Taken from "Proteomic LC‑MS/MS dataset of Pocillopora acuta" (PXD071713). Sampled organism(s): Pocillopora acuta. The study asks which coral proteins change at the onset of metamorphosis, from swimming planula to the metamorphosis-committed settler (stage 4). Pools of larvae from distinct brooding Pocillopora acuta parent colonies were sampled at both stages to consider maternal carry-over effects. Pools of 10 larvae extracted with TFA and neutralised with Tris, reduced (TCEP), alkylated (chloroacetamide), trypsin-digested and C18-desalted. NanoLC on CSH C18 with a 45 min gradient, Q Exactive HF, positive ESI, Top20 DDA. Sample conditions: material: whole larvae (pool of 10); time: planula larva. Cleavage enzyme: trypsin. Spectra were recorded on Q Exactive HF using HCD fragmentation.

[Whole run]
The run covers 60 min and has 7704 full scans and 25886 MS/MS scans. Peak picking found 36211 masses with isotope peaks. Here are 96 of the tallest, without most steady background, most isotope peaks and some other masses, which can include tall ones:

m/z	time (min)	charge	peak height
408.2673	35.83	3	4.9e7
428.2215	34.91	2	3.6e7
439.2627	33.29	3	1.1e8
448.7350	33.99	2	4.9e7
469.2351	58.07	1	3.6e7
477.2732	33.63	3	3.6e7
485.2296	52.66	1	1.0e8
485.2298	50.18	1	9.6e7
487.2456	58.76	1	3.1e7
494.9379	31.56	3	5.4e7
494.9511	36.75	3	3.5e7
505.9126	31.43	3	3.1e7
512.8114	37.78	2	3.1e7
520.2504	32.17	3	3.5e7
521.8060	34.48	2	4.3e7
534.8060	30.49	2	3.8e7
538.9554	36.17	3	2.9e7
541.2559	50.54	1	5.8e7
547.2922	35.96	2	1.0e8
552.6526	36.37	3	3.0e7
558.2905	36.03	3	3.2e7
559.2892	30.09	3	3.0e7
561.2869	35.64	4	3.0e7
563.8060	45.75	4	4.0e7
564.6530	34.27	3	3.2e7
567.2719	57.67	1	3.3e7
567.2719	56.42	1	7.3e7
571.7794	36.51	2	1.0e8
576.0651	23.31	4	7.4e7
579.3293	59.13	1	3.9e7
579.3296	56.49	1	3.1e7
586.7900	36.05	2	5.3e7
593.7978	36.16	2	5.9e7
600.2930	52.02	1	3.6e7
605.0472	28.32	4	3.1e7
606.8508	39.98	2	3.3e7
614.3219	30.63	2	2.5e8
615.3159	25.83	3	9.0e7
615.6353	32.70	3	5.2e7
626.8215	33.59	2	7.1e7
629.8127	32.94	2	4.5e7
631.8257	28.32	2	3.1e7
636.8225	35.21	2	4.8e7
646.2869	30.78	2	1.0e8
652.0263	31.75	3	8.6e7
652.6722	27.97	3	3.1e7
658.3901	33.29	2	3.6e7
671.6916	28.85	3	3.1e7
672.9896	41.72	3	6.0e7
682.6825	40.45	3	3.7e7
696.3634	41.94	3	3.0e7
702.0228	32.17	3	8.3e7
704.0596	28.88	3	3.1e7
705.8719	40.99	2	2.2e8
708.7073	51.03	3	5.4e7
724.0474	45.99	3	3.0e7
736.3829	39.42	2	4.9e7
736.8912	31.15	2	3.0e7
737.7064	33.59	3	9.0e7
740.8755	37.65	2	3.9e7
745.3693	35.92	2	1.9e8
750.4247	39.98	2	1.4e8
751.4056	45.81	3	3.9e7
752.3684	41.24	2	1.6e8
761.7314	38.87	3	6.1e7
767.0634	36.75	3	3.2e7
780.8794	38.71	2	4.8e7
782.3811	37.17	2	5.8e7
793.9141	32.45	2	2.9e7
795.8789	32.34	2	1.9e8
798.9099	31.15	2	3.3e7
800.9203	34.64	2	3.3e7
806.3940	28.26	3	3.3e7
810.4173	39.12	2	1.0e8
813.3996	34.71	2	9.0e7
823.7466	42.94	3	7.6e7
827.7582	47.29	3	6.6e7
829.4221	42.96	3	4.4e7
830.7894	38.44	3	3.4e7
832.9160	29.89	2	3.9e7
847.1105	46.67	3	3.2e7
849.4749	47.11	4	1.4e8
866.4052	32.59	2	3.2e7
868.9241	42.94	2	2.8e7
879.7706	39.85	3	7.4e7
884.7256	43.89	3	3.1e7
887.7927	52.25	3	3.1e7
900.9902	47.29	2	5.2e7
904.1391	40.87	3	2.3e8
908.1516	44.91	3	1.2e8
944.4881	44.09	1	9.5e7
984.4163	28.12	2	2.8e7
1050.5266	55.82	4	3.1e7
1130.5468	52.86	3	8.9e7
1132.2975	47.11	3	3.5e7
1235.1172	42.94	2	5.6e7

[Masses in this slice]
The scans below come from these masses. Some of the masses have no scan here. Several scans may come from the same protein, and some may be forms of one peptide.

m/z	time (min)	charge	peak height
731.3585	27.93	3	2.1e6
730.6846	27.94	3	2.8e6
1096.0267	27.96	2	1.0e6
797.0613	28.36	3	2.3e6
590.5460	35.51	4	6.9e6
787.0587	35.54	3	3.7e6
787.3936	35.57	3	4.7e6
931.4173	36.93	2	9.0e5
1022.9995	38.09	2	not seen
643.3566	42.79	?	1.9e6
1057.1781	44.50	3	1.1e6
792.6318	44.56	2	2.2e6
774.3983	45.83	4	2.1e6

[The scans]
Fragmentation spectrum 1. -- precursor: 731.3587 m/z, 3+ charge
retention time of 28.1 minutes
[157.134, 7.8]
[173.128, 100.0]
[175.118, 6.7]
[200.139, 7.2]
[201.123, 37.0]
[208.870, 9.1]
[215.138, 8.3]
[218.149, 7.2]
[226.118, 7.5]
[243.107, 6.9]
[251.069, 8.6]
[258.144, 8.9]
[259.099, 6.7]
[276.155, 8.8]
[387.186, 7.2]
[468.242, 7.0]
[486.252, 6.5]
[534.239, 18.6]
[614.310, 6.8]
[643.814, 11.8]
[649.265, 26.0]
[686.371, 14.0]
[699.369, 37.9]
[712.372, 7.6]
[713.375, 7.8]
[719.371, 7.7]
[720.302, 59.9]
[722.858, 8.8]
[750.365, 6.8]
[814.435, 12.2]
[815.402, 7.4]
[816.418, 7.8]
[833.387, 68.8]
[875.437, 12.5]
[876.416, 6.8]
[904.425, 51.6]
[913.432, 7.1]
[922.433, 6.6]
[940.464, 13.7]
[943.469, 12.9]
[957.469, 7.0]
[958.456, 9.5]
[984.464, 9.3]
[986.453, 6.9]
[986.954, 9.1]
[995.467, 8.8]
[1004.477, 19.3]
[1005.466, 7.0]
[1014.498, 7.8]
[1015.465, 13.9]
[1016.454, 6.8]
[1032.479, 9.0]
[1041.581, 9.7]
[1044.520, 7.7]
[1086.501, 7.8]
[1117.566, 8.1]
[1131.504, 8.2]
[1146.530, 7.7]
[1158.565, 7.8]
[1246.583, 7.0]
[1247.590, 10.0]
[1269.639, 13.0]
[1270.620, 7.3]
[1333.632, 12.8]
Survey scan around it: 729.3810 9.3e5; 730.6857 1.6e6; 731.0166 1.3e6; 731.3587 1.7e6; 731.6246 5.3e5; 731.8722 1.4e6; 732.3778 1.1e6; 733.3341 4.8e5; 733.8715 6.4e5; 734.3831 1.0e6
Best candidate: SLEDKLQETNQALADEEEK picked at isotope +2 (almost certain, 99%)
From: Myosin motor domain-containing protein (pdam_00005731, A0A3M6UZZ8, Pocillopora damicornis)
Annotation:
mz,ion
276.155,y2
534.239,y4
649.265,y5
720.302,y6
833.387,y7
904.425,y8
1032.479,y9
1146.530,y10
1247.590,y11
995.467,y17++
201.123,b2
686.371,b6
814.435,b7
943.469,b8
1044.520,b9
1158.565,b10
643.814,b11++
258.144,y2-H2O
387.186,y3-H2O
1015.465,y9-NH3
922.433,y16-NH3++
986.453,y17-H2O++
986.954,y17-NH3++
173.128,a2
243.107,internal NQ
486.252,internal LEDK

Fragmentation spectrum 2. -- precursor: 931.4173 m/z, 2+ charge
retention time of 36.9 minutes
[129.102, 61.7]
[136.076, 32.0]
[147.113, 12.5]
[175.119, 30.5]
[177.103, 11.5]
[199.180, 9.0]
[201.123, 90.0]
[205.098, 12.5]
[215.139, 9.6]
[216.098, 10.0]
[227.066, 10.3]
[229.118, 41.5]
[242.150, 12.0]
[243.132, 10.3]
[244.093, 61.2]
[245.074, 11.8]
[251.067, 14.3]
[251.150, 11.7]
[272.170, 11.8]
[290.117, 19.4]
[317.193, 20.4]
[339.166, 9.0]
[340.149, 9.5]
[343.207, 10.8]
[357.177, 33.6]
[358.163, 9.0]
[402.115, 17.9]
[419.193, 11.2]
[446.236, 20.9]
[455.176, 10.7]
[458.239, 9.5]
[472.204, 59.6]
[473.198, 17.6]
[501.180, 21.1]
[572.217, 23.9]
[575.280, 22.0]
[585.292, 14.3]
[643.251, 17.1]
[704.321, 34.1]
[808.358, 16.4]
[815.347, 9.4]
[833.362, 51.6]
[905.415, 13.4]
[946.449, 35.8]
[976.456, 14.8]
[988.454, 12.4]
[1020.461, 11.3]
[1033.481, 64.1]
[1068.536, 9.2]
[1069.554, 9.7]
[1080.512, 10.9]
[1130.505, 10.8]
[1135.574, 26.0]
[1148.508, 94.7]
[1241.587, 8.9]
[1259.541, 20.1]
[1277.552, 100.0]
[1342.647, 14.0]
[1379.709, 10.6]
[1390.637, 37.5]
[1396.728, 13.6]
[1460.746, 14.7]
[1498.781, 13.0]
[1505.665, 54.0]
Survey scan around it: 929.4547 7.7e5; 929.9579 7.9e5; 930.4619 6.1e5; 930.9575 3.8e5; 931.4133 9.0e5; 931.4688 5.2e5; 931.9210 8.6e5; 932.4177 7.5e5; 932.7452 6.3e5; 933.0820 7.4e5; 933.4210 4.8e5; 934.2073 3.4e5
Best candidate: DIQDLEDSLEEEEAAR (almost certain, 99%)
From: Myosin motor domain-containing protein (pdam_00005731, A0A3M6UZZ8, Pocillopora damicornis)
Annotation:
mz,ion
175.119,y1
317.193,y3
446.236,y4
575.280,y5
704.321,y6
833.362,y7
946.449,y8
1033.481,y9
1148.508,y10
1277.552,y11
1390.637,y12
1505.665,y13
229.118,b2
357.177,b3
472.204,b4
585.292,b5
815.347,y7-H2O
1130.505,y10-H2O
1259.541,y11-H2O
808.358,y14-H2O++
339.166,b3-H2O
340.149,b3-NH3
455.176,b4-NH3
201.123,a2
215.139,internal LE-CO
216.098,internal QD-CO
242.150,internal IQ
243.132,internal LE
244.093,internal QD
358.163,internal DLE

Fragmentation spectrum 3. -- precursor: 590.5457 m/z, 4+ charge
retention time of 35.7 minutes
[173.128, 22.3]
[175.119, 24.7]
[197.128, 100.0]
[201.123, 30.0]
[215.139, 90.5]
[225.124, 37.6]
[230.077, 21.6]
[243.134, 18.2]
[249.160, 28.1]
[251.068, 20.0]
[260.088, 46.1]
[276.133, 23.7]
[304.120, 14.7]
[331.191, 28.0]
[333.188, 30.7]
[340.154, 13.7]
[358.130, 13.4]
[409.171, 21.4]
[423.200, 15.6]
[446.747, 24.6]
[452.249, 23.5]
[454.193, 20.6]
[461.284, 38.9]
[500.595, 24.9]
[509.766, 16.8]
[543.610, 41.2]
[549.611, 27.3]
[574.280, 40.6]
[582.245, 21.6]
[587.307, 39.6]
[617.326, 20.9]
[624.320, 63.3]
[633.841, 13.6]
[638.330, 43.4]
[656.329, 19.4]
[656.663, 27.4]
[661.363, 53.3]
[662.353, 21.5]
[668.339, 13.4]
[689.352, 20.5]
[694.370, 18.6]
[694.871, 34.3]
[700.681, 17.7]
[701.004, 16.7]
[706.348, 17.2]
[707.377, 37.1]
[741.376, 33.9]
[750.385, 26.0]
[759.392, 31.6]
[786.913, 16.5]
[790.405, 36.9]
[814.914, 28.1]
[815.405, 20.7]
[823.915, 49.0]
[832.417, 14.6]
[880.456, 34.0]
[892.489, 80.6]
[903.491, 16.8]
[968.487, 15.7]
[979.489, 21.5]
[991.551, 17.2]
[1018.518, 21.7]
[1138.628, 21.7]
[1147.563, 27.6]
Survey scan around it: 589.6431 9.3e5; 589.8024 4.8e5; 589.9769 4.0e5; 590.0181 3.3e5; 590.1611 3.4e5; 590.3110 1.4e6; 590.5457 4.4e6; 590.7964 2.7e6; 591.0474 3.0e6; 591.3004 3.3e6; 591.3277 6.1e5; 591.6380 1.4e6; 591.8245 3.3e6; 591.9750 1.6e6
Best candidate: ELDNQLEELKEDLEAEKSAR (almost certain, 99%)
From: Myosin motor domain-containing protein (pdam_00005731, A0A3M6UZZ8, Pocillopora damicornis)
Annotation:
mz,ion
175.119,y1
333.188,y3
461.284,y4
661.363,y6
790.405,y7
903.491,y8
452.249,y8++
1018.518,y9
509.766,y9++
1147.563,y10
574.280,y10++
638.330,y11++
694.871,y12++
759.392,y13++
823.915,y14++
549.611,y14+++
880.456,y15++
587.307,y15+++
706.348,y18+++
243.134,b2
750.385,y13-H2O++
814.914,y14-H2O++
815.405,y14-NH3++
225.124,b2-H2O
340.154,b3-H2O
454.193,b4-H2O
582.245,b5-H2O
215.139,a2
230.077,internal DN

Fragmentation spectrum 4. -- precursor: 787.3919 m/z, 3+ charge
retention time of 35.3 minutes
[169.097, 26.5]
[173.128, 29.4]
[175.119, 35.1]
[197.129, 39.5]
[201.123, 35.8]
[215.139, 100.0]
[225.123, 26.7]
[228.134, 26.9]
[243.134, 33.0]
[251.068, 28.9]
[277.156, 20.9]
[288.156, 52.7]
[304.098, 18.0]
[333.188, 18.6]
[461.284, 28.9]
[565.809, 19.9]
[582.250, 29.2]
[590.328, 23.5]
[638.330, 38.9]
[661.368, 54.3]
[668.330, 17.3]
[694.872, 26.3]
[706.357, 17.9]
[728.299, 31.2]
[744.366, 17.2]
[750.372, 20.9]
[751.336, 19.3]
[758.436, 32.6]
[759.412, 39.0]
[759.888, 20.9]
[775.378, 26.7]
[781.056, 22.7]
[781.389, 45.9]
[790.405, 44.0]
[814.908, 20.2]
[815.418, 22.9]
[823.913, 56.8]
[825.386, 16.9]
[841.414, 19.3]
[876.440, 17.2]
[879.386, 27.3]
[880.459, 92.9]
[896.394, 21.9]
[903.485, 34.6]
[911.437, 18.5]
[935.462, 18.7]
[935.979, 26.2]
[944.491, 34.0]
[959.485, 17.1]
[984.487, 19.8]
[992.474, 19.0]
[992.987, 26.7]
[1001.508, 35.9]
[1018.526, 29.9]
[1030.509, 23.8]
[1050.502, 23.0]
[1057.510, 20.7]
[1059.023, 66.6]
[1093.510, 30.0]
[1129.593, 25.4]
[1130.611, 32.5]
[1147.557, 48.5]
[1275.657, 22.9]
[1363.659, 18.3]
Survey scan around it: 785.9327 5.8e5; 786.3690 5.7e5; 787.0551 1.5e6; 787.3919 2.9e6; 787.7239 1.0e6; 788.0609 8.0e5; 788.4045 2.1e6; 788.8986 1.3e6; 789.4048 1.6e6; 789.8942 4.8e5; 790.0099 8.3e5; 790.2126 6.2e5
Best candidate: ELDNQLEELKEDLEAEKSAR picked at isotope +1 (almost certain, 99%)
From: Myosin motor domain-containing protein (pdam_00005731, A0A3M6UZZ8, Pocillopora damicornis)
Annotation:
mz,ion
175.119,y1
333.188,y3
461.284,y4
590.328,y5
661.368,y6
790.405,y7
903.485,y8
1018.526,y9
1147.557,y10
1275.657,y11
638.330,y11++
694.872,y12++
823.913,y14++
880.459,y15++
944.491,y16++
1001.508,y17++
1059.023,y18++
243.134,b2
1057.510,b18++
814.908,y14-H2O++
935.979,y16-NH3++
992.987,y17-NH3++
1050.502,y18-NH3++
225.123,b2-H2O
582.250,b5-H2O
215.139,a2
781.056,parent-H2O+++
781.389,parent-NH3+++

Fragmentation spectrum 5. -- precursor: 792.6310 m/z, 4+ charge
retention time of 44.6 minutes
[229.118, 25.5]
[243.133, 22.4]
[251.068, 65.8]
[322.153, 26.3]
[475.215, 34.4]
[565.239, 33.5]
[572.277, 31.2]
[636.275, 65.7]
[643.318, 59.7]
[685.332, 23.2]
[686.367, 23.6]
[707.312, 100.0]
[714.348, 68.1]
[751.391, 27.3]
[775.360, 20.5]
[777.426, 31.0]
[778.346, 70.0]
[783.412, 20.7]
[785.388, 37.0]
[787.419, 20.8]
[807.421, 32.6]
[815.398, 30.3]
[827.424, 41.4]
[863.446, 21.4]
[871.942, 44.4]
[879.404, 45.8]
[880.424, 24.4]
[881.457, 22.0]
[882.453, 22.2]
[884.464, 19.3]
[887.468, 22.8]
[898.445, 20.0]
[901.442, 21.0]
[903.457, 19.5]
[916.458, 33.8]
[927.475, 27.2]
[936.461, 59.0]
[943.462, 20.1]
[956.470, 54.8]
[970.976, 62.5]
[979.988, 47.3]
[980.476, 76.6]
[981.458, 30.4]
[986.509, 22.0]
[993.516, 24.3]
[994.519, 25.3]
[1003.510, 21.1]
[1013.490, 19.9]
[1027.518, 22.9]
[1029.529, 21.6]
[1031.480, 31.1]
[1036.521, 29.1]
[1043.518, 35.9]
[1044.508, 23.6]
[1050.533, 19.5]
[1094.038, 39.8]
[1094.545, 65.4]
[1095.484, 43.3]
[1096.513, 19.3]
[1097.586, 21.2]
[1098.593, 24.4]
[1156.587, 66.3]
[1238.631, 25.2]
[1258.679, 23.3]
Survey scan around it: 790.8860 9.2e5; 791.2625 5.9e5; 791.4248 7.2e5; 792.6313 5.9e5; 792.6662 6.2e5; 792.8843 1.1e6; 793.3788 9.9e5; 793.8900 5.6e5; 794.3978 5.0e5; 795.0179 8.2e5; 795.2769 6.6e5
Best candidate: RELGEELESLKSELEESIDTTAAAQDM[Oxidation]R picked at isotope +1 (almost certain, 99%)
From: Myosin motor domain-containing protein (pdam_00005731, A0A3M6UZZ8, Pocillopora damicornis)
Annotation:
mz,ion
322.153,y2
565.239,y4
636.275,y5
707.312,y6
778.346,y7
879.404,y8
1095.484,y10
714.348,b6
827.424,b7
956.470,b8
1043.518,b9
1156.587,b10
686.367,b12++
807.421,b14++
871.942,b15++
936.461,b16++
979.988,b17++
1036.521,b18++
1094.038,b19++
572.277,y5-CH4SO
643.318,y6-CH4SO
815.398,y8-CH4SO
1031.480,y10-CH4SO
863.446,b15-NH3++
927.475,b16-H2O++
970.976,b17-H2O++
1027.518,b18-H2O++
229.118,internal ID
243.133,internal EL
1094.545,b19++ M+1

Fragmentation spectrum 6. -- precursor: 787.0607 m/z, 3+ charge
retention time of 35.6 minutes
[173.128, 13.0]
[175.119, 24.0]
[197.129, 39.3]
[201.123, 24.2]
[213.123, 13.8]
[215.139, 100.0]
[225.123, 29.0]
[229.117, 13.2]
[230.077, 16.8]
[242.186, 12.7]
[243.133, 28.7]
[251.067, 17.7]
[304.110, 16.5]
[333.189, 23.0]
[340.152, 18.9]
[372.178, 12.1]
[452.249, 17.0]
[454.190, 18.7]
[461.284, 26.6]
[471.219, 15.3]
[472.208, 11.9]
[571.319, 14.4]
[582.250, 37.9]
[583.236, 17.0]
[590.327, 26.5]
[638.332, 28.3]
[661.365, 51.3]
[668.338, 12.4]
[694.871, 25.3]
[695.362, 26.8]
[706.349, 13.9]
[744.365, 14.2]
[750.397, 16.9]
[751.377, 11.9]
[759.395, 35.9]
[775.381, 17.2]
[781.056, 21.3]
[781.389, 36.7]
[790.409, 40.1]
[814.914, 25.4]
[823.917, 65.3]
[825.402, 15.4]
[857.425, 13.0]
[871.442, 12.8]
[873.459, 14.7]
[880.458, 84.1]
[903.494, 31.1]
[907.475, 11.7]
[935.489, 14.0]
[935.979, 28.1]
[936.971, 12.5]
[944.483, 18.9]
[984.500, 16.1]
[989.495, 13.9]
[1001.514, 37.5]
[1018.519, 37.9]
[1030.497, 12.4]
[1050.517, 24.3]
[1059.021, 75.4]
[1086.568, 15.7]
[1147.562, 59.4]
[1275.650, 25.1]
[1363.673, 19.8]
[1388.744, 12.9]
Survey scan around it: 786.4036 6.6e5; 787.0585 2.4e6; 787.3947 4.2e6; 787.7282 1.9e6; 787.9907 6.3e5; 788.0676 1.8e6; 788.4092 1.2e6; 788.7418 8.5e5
Same neutral mass as scan 3, in a different charge state and at about the same time. Recurring here: that scan's y9, y10, y11++, y12++, y13++, y14++, y15++ and y18+++.
Best candidate: ELDNQLEELKEDLEAEKSAR (almost certain, 99%)
From: Myosin motor domain-containing protein (pdam_00005731, A0A3M6UZZ8, Pocillopora damicornis)
Annotation:
mz,ion
175.119,y1
333.189,y3
461.284,y4
590.327,y5
661.365,y6
790.409,y7
903.494,y8
452.249,y8++
1018.519,y9
1147.562,y10
1275.650,y11
638.332,y11++
1388.744,y12
694.871,y12++
759.395,y13++
823.917,y14++
880.458,y15++
944.483,y16++
1001.514,y17++
1059.021,y18++
706.349,y18+++
243.133,b2
472.208,b4
750.397,y13-H2O++
814.914,y14-H2O++
871.442,y15-H2O++
935.489,y16-H2O++
935.979,y16-NH3++
1050.517,y18-NH3++
225.123,b2-H2O
340.152,b3-H2O
454.190,b4-H2O
582.250,b5-H2O
583.236,b5-NH3
215.139,a2
781.056,parent-H2O+++
781.389,parent-NH3+++
201.123,internal LD-CO
229.117,internal LD
230.077,internal DN
242.186,internal LK
372.178,internal LEE
471.219,internal LDNQ

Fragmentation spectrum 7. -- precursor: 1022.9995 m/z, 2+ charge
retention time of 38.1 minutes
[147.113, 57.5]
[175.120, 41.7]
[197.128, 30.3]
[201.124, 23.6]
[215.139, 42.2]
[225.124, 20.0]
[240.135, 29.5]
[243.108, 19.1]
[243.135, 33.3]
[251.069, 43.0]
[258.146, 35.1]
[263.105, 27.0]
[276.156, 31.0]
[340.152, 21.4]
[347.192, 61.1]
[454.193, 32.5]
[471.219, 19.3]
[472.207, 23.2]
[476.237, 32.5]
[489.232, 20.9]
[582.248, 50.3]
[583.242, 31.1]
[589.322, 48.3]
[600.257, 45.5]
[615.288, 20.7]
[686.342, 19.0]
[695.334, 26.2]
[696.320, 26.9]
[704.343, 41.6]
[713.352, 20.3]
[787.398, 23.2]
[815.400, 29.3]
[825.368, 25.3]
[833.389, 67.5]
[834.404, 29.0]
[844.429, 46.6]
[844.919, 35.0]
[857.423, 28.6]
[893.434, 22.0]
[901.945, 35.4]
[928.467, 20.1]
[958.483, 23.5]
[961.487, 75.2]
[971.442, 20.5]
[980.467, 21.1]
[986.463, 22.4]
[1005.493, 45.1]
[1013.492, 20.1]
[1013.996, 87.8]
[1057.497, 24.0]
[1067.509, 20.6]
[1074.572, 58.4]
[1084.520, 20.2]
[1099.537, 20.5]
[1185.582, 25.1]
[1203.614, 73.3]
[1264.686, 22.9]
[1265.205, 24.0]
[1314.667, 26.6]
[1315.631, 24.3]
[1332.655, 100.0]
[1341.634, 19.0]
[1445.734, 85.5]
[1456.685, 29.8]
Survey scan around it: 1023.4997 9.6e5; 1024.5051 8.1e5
Relative to scan 3, the neutral mass is about 314.17 Da lighter. Recurring here: scan 3's b2. Shifted by that mass: that scan's y4 to 147.113 (y1 here), y6 to 347.192 (y3 here), y7 to 476.237 (y4 here), y8 to 589.322 (y5 here), y9 to 704.343 (y6 here).
Best candidate: ELDNQLEELKEDLEAEK (almost certain, 99%)
From: Myosin motor domain-containing protein (pdam_00005731, A0A3M6UZZ8, Pocillopora damicornis)
Annotation:
mz,ion
147.113,y1
276.156,y2
347.192,y3
476.237,y4
589.322,y5
704.343,y6
833.389,y7
961.487,y8
1074.572,y9
1203.614,y10
1332.655,y11
1445.734,y12
787.398,y13++
844.429,y14++
901.945,y15++
958.483,y16++
243.135,b2
472.207,b4
600.257,b5
713.352,b6
971.442,b8
1084.520,b9
1341.634,b11
1456.685,b12
258.146,y2-H2O
686.342,y6-H2O
1185.582,y10-H2O
1314.667,y11-H2O
1315.631,y11-NH3
893.434,y15-NH3++
225.124,b2-H2O
340.152,b3-H2O
454.193,b4-H2O
582.248,b5-H2O
583.242,b5-NH3
695.334,b6-H2O
696.320,b6-NH3
825.368,b7-NH3
1067.509,b9-NH3
215.139,a2
1013.996,parent-H2O++
243.108,internal NQ
471.219,internal LDNQ

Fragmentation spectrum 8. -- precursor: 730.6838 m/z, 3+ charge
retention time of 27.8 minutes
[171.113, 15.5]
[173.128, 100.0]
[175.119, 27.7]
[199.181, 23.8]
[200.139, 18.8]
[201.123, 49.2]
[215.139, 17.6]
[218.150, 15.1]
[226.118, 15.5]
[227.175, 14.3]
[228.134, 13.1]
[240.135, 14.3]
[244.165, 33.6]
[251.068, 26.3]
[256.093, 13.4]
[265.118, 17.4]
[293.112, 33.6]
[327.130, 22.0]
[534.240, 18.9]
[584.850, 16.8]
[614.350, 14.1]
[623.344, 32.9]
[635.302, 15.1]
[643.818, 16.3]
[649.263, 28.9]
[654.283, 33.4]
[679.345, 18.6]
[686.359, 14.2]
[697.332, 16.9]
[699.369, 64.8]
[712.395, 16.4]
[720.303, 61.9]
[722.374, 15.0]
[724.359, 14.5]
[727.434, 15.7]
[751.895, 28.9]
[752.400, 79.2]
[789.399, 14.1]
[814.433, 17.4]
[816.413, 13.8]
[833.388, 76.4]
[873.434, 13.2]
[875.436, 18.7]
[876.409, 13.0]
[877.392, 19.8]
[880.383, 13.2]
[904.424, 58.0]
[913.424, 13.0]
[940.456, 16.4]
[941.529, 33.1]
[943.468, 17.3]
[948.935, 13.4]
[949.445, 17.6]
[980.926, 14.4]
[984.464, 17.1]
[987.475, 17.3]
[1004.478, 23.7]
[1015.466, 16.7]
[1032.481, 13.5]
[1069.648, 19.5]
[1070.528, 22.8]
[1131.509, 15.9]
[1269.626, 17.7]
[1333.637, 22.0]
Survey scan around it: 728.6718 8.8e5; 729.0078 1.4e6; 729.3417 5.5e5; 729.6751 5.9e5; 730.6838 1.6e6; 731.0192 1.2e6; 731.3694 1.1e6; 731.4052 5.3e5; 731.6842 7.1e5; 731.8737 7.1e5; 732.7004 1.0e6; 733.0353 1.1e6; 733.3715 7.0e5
Best candidate: SLEDKLQETNQALADEEEK (almost certain, 99%)
From: Myosin motor domain-containing protein (pdam_00005731, A0A3M6UZZ8, Pocillopora damicornis)
Annotation:
mz,ion
534.240,y4
649.263,y5
720.303,y6
833.388,y7
904.424,y8
1032.481,y9
873.434,y15++
201.123,b2
686.359,b6
814.433,b7
943.468,b8
643.818,b11++
679.345,b12++
1015.466,y9-NH3
635.302,b11-NH3++
948.935,b17-H2O++
949.445,b17-NH3++
173.128,a2

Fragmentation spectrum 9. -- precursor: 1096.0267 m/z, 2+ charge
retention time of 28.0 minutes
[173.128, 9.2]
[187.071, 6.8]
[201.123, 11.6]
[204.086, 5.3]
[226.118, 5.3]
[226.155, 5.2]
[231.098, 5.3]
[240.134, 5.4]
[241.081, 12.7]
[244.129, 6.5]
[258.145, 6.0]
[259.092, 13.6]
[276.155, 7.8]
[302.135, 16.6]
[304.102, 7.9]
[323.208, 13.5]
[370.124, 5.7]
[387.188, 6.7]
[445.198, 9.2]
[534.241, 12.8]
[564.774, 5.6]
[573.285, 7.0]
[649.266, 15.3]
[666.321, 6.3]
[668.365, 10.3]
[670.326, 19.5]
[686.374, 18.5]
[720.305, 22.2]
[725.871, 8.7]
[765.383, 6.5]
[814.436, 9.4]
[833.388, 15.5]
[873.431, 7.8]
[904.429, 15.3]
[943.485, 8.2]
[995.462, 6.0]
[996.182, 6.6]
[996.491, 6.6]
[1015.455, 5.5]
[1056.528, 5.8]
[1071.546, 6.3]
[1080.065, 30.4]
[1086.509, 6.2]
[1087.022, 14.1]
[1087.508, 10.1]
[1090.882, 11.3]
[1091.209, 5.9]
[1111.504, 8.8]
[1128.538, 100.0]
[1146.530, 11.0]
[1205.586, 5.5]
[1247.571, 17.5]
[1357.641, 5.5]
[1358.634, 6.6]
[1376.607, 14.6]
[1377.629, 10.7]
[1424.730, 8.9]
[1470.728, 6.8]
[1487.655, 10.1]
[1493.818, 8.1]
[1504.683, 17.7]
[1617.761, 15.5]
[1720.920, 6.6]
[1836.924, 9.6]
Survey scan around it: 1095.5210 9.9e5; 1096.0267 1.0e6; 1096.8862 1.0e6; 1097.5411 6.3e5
Best candidate: SLEDKLQETNQALADEEEK picked at isotope +1 (almost certain, 99%)
From: Myosin motor domain-containing protein (pdam_00005731, A0A3M6UZZ8, Pocillopora damicornis)
Annotation:
mz,ion
276.155,y2
534.241,y4
649.266,y5
720.305,y6
833.388,y7
904.429,y8
1146.530,y10
1247.571,y11
1376.607,y12
1504.683,y13
1617.761,y14
873.431,y15++
995.462,y17++
201.123,b2
445.198,b4
573.285,b5
686.374,b6
814.436,b7
943.485,b8
1357.641,b12
1470.728,b13
258.145,y2-H2O
387.188,y3-H2O
1015.455,y9-NH3
1128.538,y10-H2O
1487.655,y13-NH3
668.365,b6-H2O
670.326,b12-H2O++
173.128,a2
1086.509,parent-H2O++
1087.022,parent-NH3++
187.071,internal AD
231.098,internal ET
241.081,internal EE-H2O
244.129,internal DK
259.092,internal EE
1358.634,b12 M+1

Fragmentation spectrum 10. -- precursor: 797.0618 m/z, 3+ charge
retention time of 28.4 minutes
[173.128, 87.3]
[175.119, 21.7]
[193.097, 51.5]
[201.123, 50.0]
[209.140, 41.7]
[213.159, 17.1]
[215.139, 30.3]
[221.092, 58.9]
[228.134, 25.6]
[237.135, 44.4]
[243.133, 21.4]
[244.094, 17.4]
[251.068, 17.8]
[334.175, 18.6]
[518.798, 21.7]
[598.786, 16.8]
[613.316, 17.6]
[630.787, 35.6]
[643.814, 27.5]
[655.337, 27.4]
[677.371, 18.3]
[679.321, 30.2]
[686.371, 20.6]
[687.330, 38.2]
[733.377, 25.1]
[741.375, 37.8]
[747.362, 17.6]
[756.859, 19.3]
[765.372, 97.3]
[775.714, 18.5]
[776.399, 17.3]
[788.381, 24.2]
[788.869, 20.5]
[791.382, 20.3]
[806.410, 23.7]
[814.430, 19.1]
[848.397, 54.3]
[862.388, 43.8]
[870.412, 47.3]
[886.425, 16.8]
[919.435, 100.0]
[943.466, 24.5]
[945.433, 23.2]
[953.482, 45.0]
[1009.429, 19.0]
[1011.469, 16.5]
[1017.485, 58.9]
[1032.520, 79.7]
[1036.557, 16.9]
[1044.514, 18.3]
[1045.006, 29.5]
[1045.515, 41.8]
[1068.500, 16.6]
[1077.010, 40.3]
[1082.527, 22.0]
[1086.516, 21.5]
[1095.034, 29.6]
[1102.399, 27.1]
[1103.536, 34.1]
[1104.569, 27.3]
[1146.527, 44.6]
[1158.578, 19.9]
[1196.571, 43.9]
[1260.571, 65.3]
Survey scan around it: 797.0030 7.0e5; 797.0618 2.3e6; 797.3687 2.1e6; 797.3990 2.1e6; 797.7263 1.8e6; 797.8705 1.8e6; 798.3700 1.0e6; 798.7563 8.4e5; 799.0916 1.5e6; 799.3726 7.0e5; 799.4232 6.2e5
Compared with scan 8, this peptide measures about 199.13 Da heavier. The peaks in common include that scan's b2, b6, b7, b8 and b11++. Moved by the same mass: scan 8's y4 to 733.377 (y6 here), y5 to 848.397 (y7 here), y6 to 919.435 (y8 here), y7 to 1032.520 (y9 here).
Best candidate: SLEDKLQETNQALADEEEKAK (almost certain, 99%)
From: Myosin motor domain-containing protein (pdam_00005731, A0A3M6UZZ8, Pocillopora damicornis)
Annotation:
mz,ion
733.377,y6
848.397,y7
919.435,y8
1032.520,y9
788.381,y14++
1095.034,y19++
201.123,b2
686.371,b6
814.430,b7
943.466,b8
1044.514,b9
1158.578,b10
643.814,b11++
1086.516,b19++
173.128,a2
791.382,parent-NH3+++
Likely also present: GYLNEFEQM[Oxidation]YRK (2+), giving b2 221.092, b3 334.175, y4 613.316, y5 741.375, y6 870.412, y7 1017.485, y8 1146.527, y9 1260.571

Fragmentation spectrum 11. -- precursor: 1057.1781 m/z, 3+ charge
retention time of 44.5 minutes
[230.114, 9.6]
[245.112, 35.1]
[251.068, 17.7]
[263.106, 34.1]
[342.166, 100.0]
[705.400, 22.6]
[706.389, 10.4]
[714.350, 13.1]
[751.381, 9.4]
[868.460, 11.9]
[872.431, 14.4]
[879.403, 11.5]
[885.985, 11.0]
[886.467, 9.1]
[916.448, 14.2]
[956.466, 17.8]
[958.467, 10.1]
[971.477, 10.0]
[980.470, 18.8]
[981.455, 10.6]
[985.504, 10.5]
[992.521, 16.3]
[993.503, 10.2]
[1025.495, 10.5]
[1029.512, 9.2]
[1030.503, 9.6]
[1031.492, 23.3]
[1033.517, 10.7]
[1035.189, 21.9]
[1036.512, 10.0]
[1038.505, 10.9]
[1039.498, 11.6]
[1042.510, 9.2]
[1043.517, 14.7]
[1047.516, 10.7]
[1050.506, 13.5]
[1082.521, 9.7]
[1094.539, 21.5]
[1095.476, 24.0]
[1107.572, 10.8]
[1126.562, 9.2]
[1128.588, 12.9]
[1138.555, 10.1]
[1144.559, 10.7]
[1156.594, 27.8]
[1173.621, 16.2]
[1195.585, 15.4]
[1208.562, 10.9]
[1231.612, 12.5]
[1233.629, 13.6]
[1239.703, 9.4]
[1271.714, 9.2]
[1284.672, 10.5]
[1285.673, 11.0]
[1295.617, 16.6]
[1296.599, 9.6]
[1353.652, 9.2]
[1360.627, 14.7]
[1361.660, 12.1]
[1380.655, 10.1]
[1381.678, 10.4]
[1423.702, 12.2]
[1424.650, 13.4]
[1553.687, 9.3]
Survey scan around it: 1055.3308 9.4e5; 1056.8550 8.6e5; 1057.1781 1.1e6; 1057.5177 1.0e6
Best candidate: RELGEELESLKSELEESIDTTAAAQDM[Oxidation]R picked at isotope +3 (highly likely, 90%)
From: Myosin motor domain-containing protein (pdam_00005731, A0A3M6UZZ8, Pocillopora damicornis)
Annotation:
mz,ion
879.403,y8
1095.476,y10
1208.562,y11
1424.650,y13
1553.687,y14
714.350,b6
956.466,b8
1043.517,b9
1156.594,b10
1284.672,b11
1036.512,b18++
1144.559,b20++
916.448,y9-CH4SO
1025.495,b9-H2O
1138.555,b10-H2O
971.477,b17-NH3++
1128.588,a10
1050.506,parent-NH3+++
1285.673,b11 M+1

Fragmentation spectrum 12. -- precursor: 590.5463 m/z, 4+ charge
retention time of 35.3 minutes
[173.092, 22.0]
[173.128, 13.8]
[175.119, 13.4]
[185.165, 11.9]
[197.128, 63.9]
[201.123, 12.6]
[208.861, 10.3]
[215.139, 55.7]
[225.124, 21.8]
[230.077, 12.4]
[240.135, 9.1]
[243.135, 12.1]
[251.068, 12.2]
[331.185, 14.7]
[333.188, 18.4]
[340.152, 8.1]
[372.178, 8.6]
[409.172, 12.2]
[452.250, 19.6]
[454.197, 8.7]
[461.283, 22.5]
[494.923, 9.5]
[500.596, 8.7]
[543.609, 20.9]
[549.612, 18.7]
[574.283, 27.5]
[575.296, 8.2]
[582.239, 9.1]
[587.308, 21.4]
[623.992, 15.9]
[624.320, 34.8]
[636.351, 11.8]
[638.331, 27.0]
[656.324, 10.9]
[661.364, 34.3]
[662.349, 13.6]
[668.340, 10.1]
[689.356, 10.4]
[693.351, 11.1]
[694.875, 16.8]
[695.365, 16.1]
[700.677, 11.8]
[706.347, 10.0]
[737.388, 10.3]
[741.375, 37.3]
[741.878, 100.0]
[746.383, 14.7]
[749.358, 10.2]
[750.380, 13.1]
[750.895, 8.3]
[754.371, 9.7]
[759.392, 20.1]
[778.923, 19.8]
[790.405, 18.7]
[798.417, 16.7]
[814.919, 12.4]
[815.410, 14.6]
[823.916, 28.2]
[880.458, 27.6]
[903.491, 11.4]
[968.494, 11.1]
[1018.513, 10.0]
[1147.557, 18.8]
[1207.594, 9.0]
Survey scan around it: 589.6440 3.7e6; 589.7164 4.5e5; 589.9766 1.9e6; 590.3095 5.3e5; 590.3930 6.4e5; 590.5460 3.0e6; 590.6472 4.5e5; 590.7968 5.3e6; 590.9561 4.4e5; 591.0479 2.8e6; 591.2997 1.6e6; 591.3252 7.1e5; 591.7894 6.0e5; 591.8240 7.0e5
The same precursor as scan 3 and at about the same time. The peaks in common include that scan's y11++, y12++, y13++, y14++, y14+++, y15++, y15+++ and y18+++.
Best candidate: ELDNQLEELKEDLEAEKSAR (almost certain, 99%)
From: Myosin motor domain-containing protein (pdam_00005731, A0A3M6UZZ8, Pocillopora damicornis)
Annotation:
mz,ion
175.119,y1
333.188,y3
461.283,y4
661.364,y6
331.185,y6++
790.405,y7
903.491,y8
452.250,y8++
1018.513,y9
1147.557,y10
574.283,y10++
638.331,y11++
694.875,y12++
759.392,y13++
823.916,y14++
549.612,y14+++
880.458,y15++
587.308,y15+++
706.347,y18+++
243.135,b2
814.919,y14-H2O++
815.410,y14-NH3++
225.124,b2-H2O
340.152,b3-H2O
454.197,b4-H2O
215.139,a2
230.077,internal DN
372.178,internal LEE

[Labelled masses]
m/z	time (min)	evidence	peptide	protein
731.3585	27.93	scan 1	SLEDKLQETNQALADEEEK picked at isotope +2	Myosin motor domain-containing protein (A0A3M6UZZ8)
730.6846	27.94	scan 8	SLEDKLQETNQALADEEEK	Myosin motor domain-containing protein (A0A3M6UZZ8)
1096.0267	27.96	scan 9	SLEDKLQETNQALADEEEK picked at isotope +1	Myosin motor domain-containing protein (A0A3M6UZZ8)
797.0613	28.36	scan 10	SLEDKLQETNQALADEEEKAK	Myosin motor domain-containing protein (A0A3M6UZZ8)
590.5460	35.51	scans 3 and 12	ELDNQLEELKEDLEAEKSAR	Myosin motor domain-containing protein (A0A3M6UZZ8)
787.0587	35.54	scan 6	ELDNQLEELKEDLEAEKSAR	Myosin motor domain-containing protein (A0A3M6UZZ8)
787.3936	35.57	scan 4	ELDNQLEELKEDLEAEKSAR picked at isotope +1	Myosin motor domain-containing protein (A0A3M6UZZ8)
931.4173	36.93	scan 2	DIQDLEDSLEEEEAAR	Myosin motor domain-containing protein (A0A3M6UZZ8)
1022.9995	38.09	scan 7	ELDNQLEELKEDLEAEK	Myosin motor domain-containing protein (A0A3M6UZZ8)
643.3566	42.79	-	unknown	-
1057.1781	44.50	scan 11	RELGEELESLKSELEESIDTTAAAQDM[Oxidation]R picked at isotope +3	Myosin motor domain-containing protein (A0A3M6UZZ8)
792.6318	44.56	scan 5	RELGEELESLKSELEESIDTTAAAQDM[Oxidation]R picked at isotope +1	Myosin motor domain-containing protein (A0A3M6UZZ8)
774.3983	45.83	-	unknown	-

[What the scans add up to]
- Scans 1, 2, 3, 4, 5, 6, 7, 8, 9, 10, 11 and 12: 6 peptides of Myosin motor domain-containing protein (pdam_00005731, A0A3M6UZZ8, Pocillopora damicornis). These scans cover residues 955-970, 1007-1027, 1119-1138 and 1146-1173 of its 1976 residues.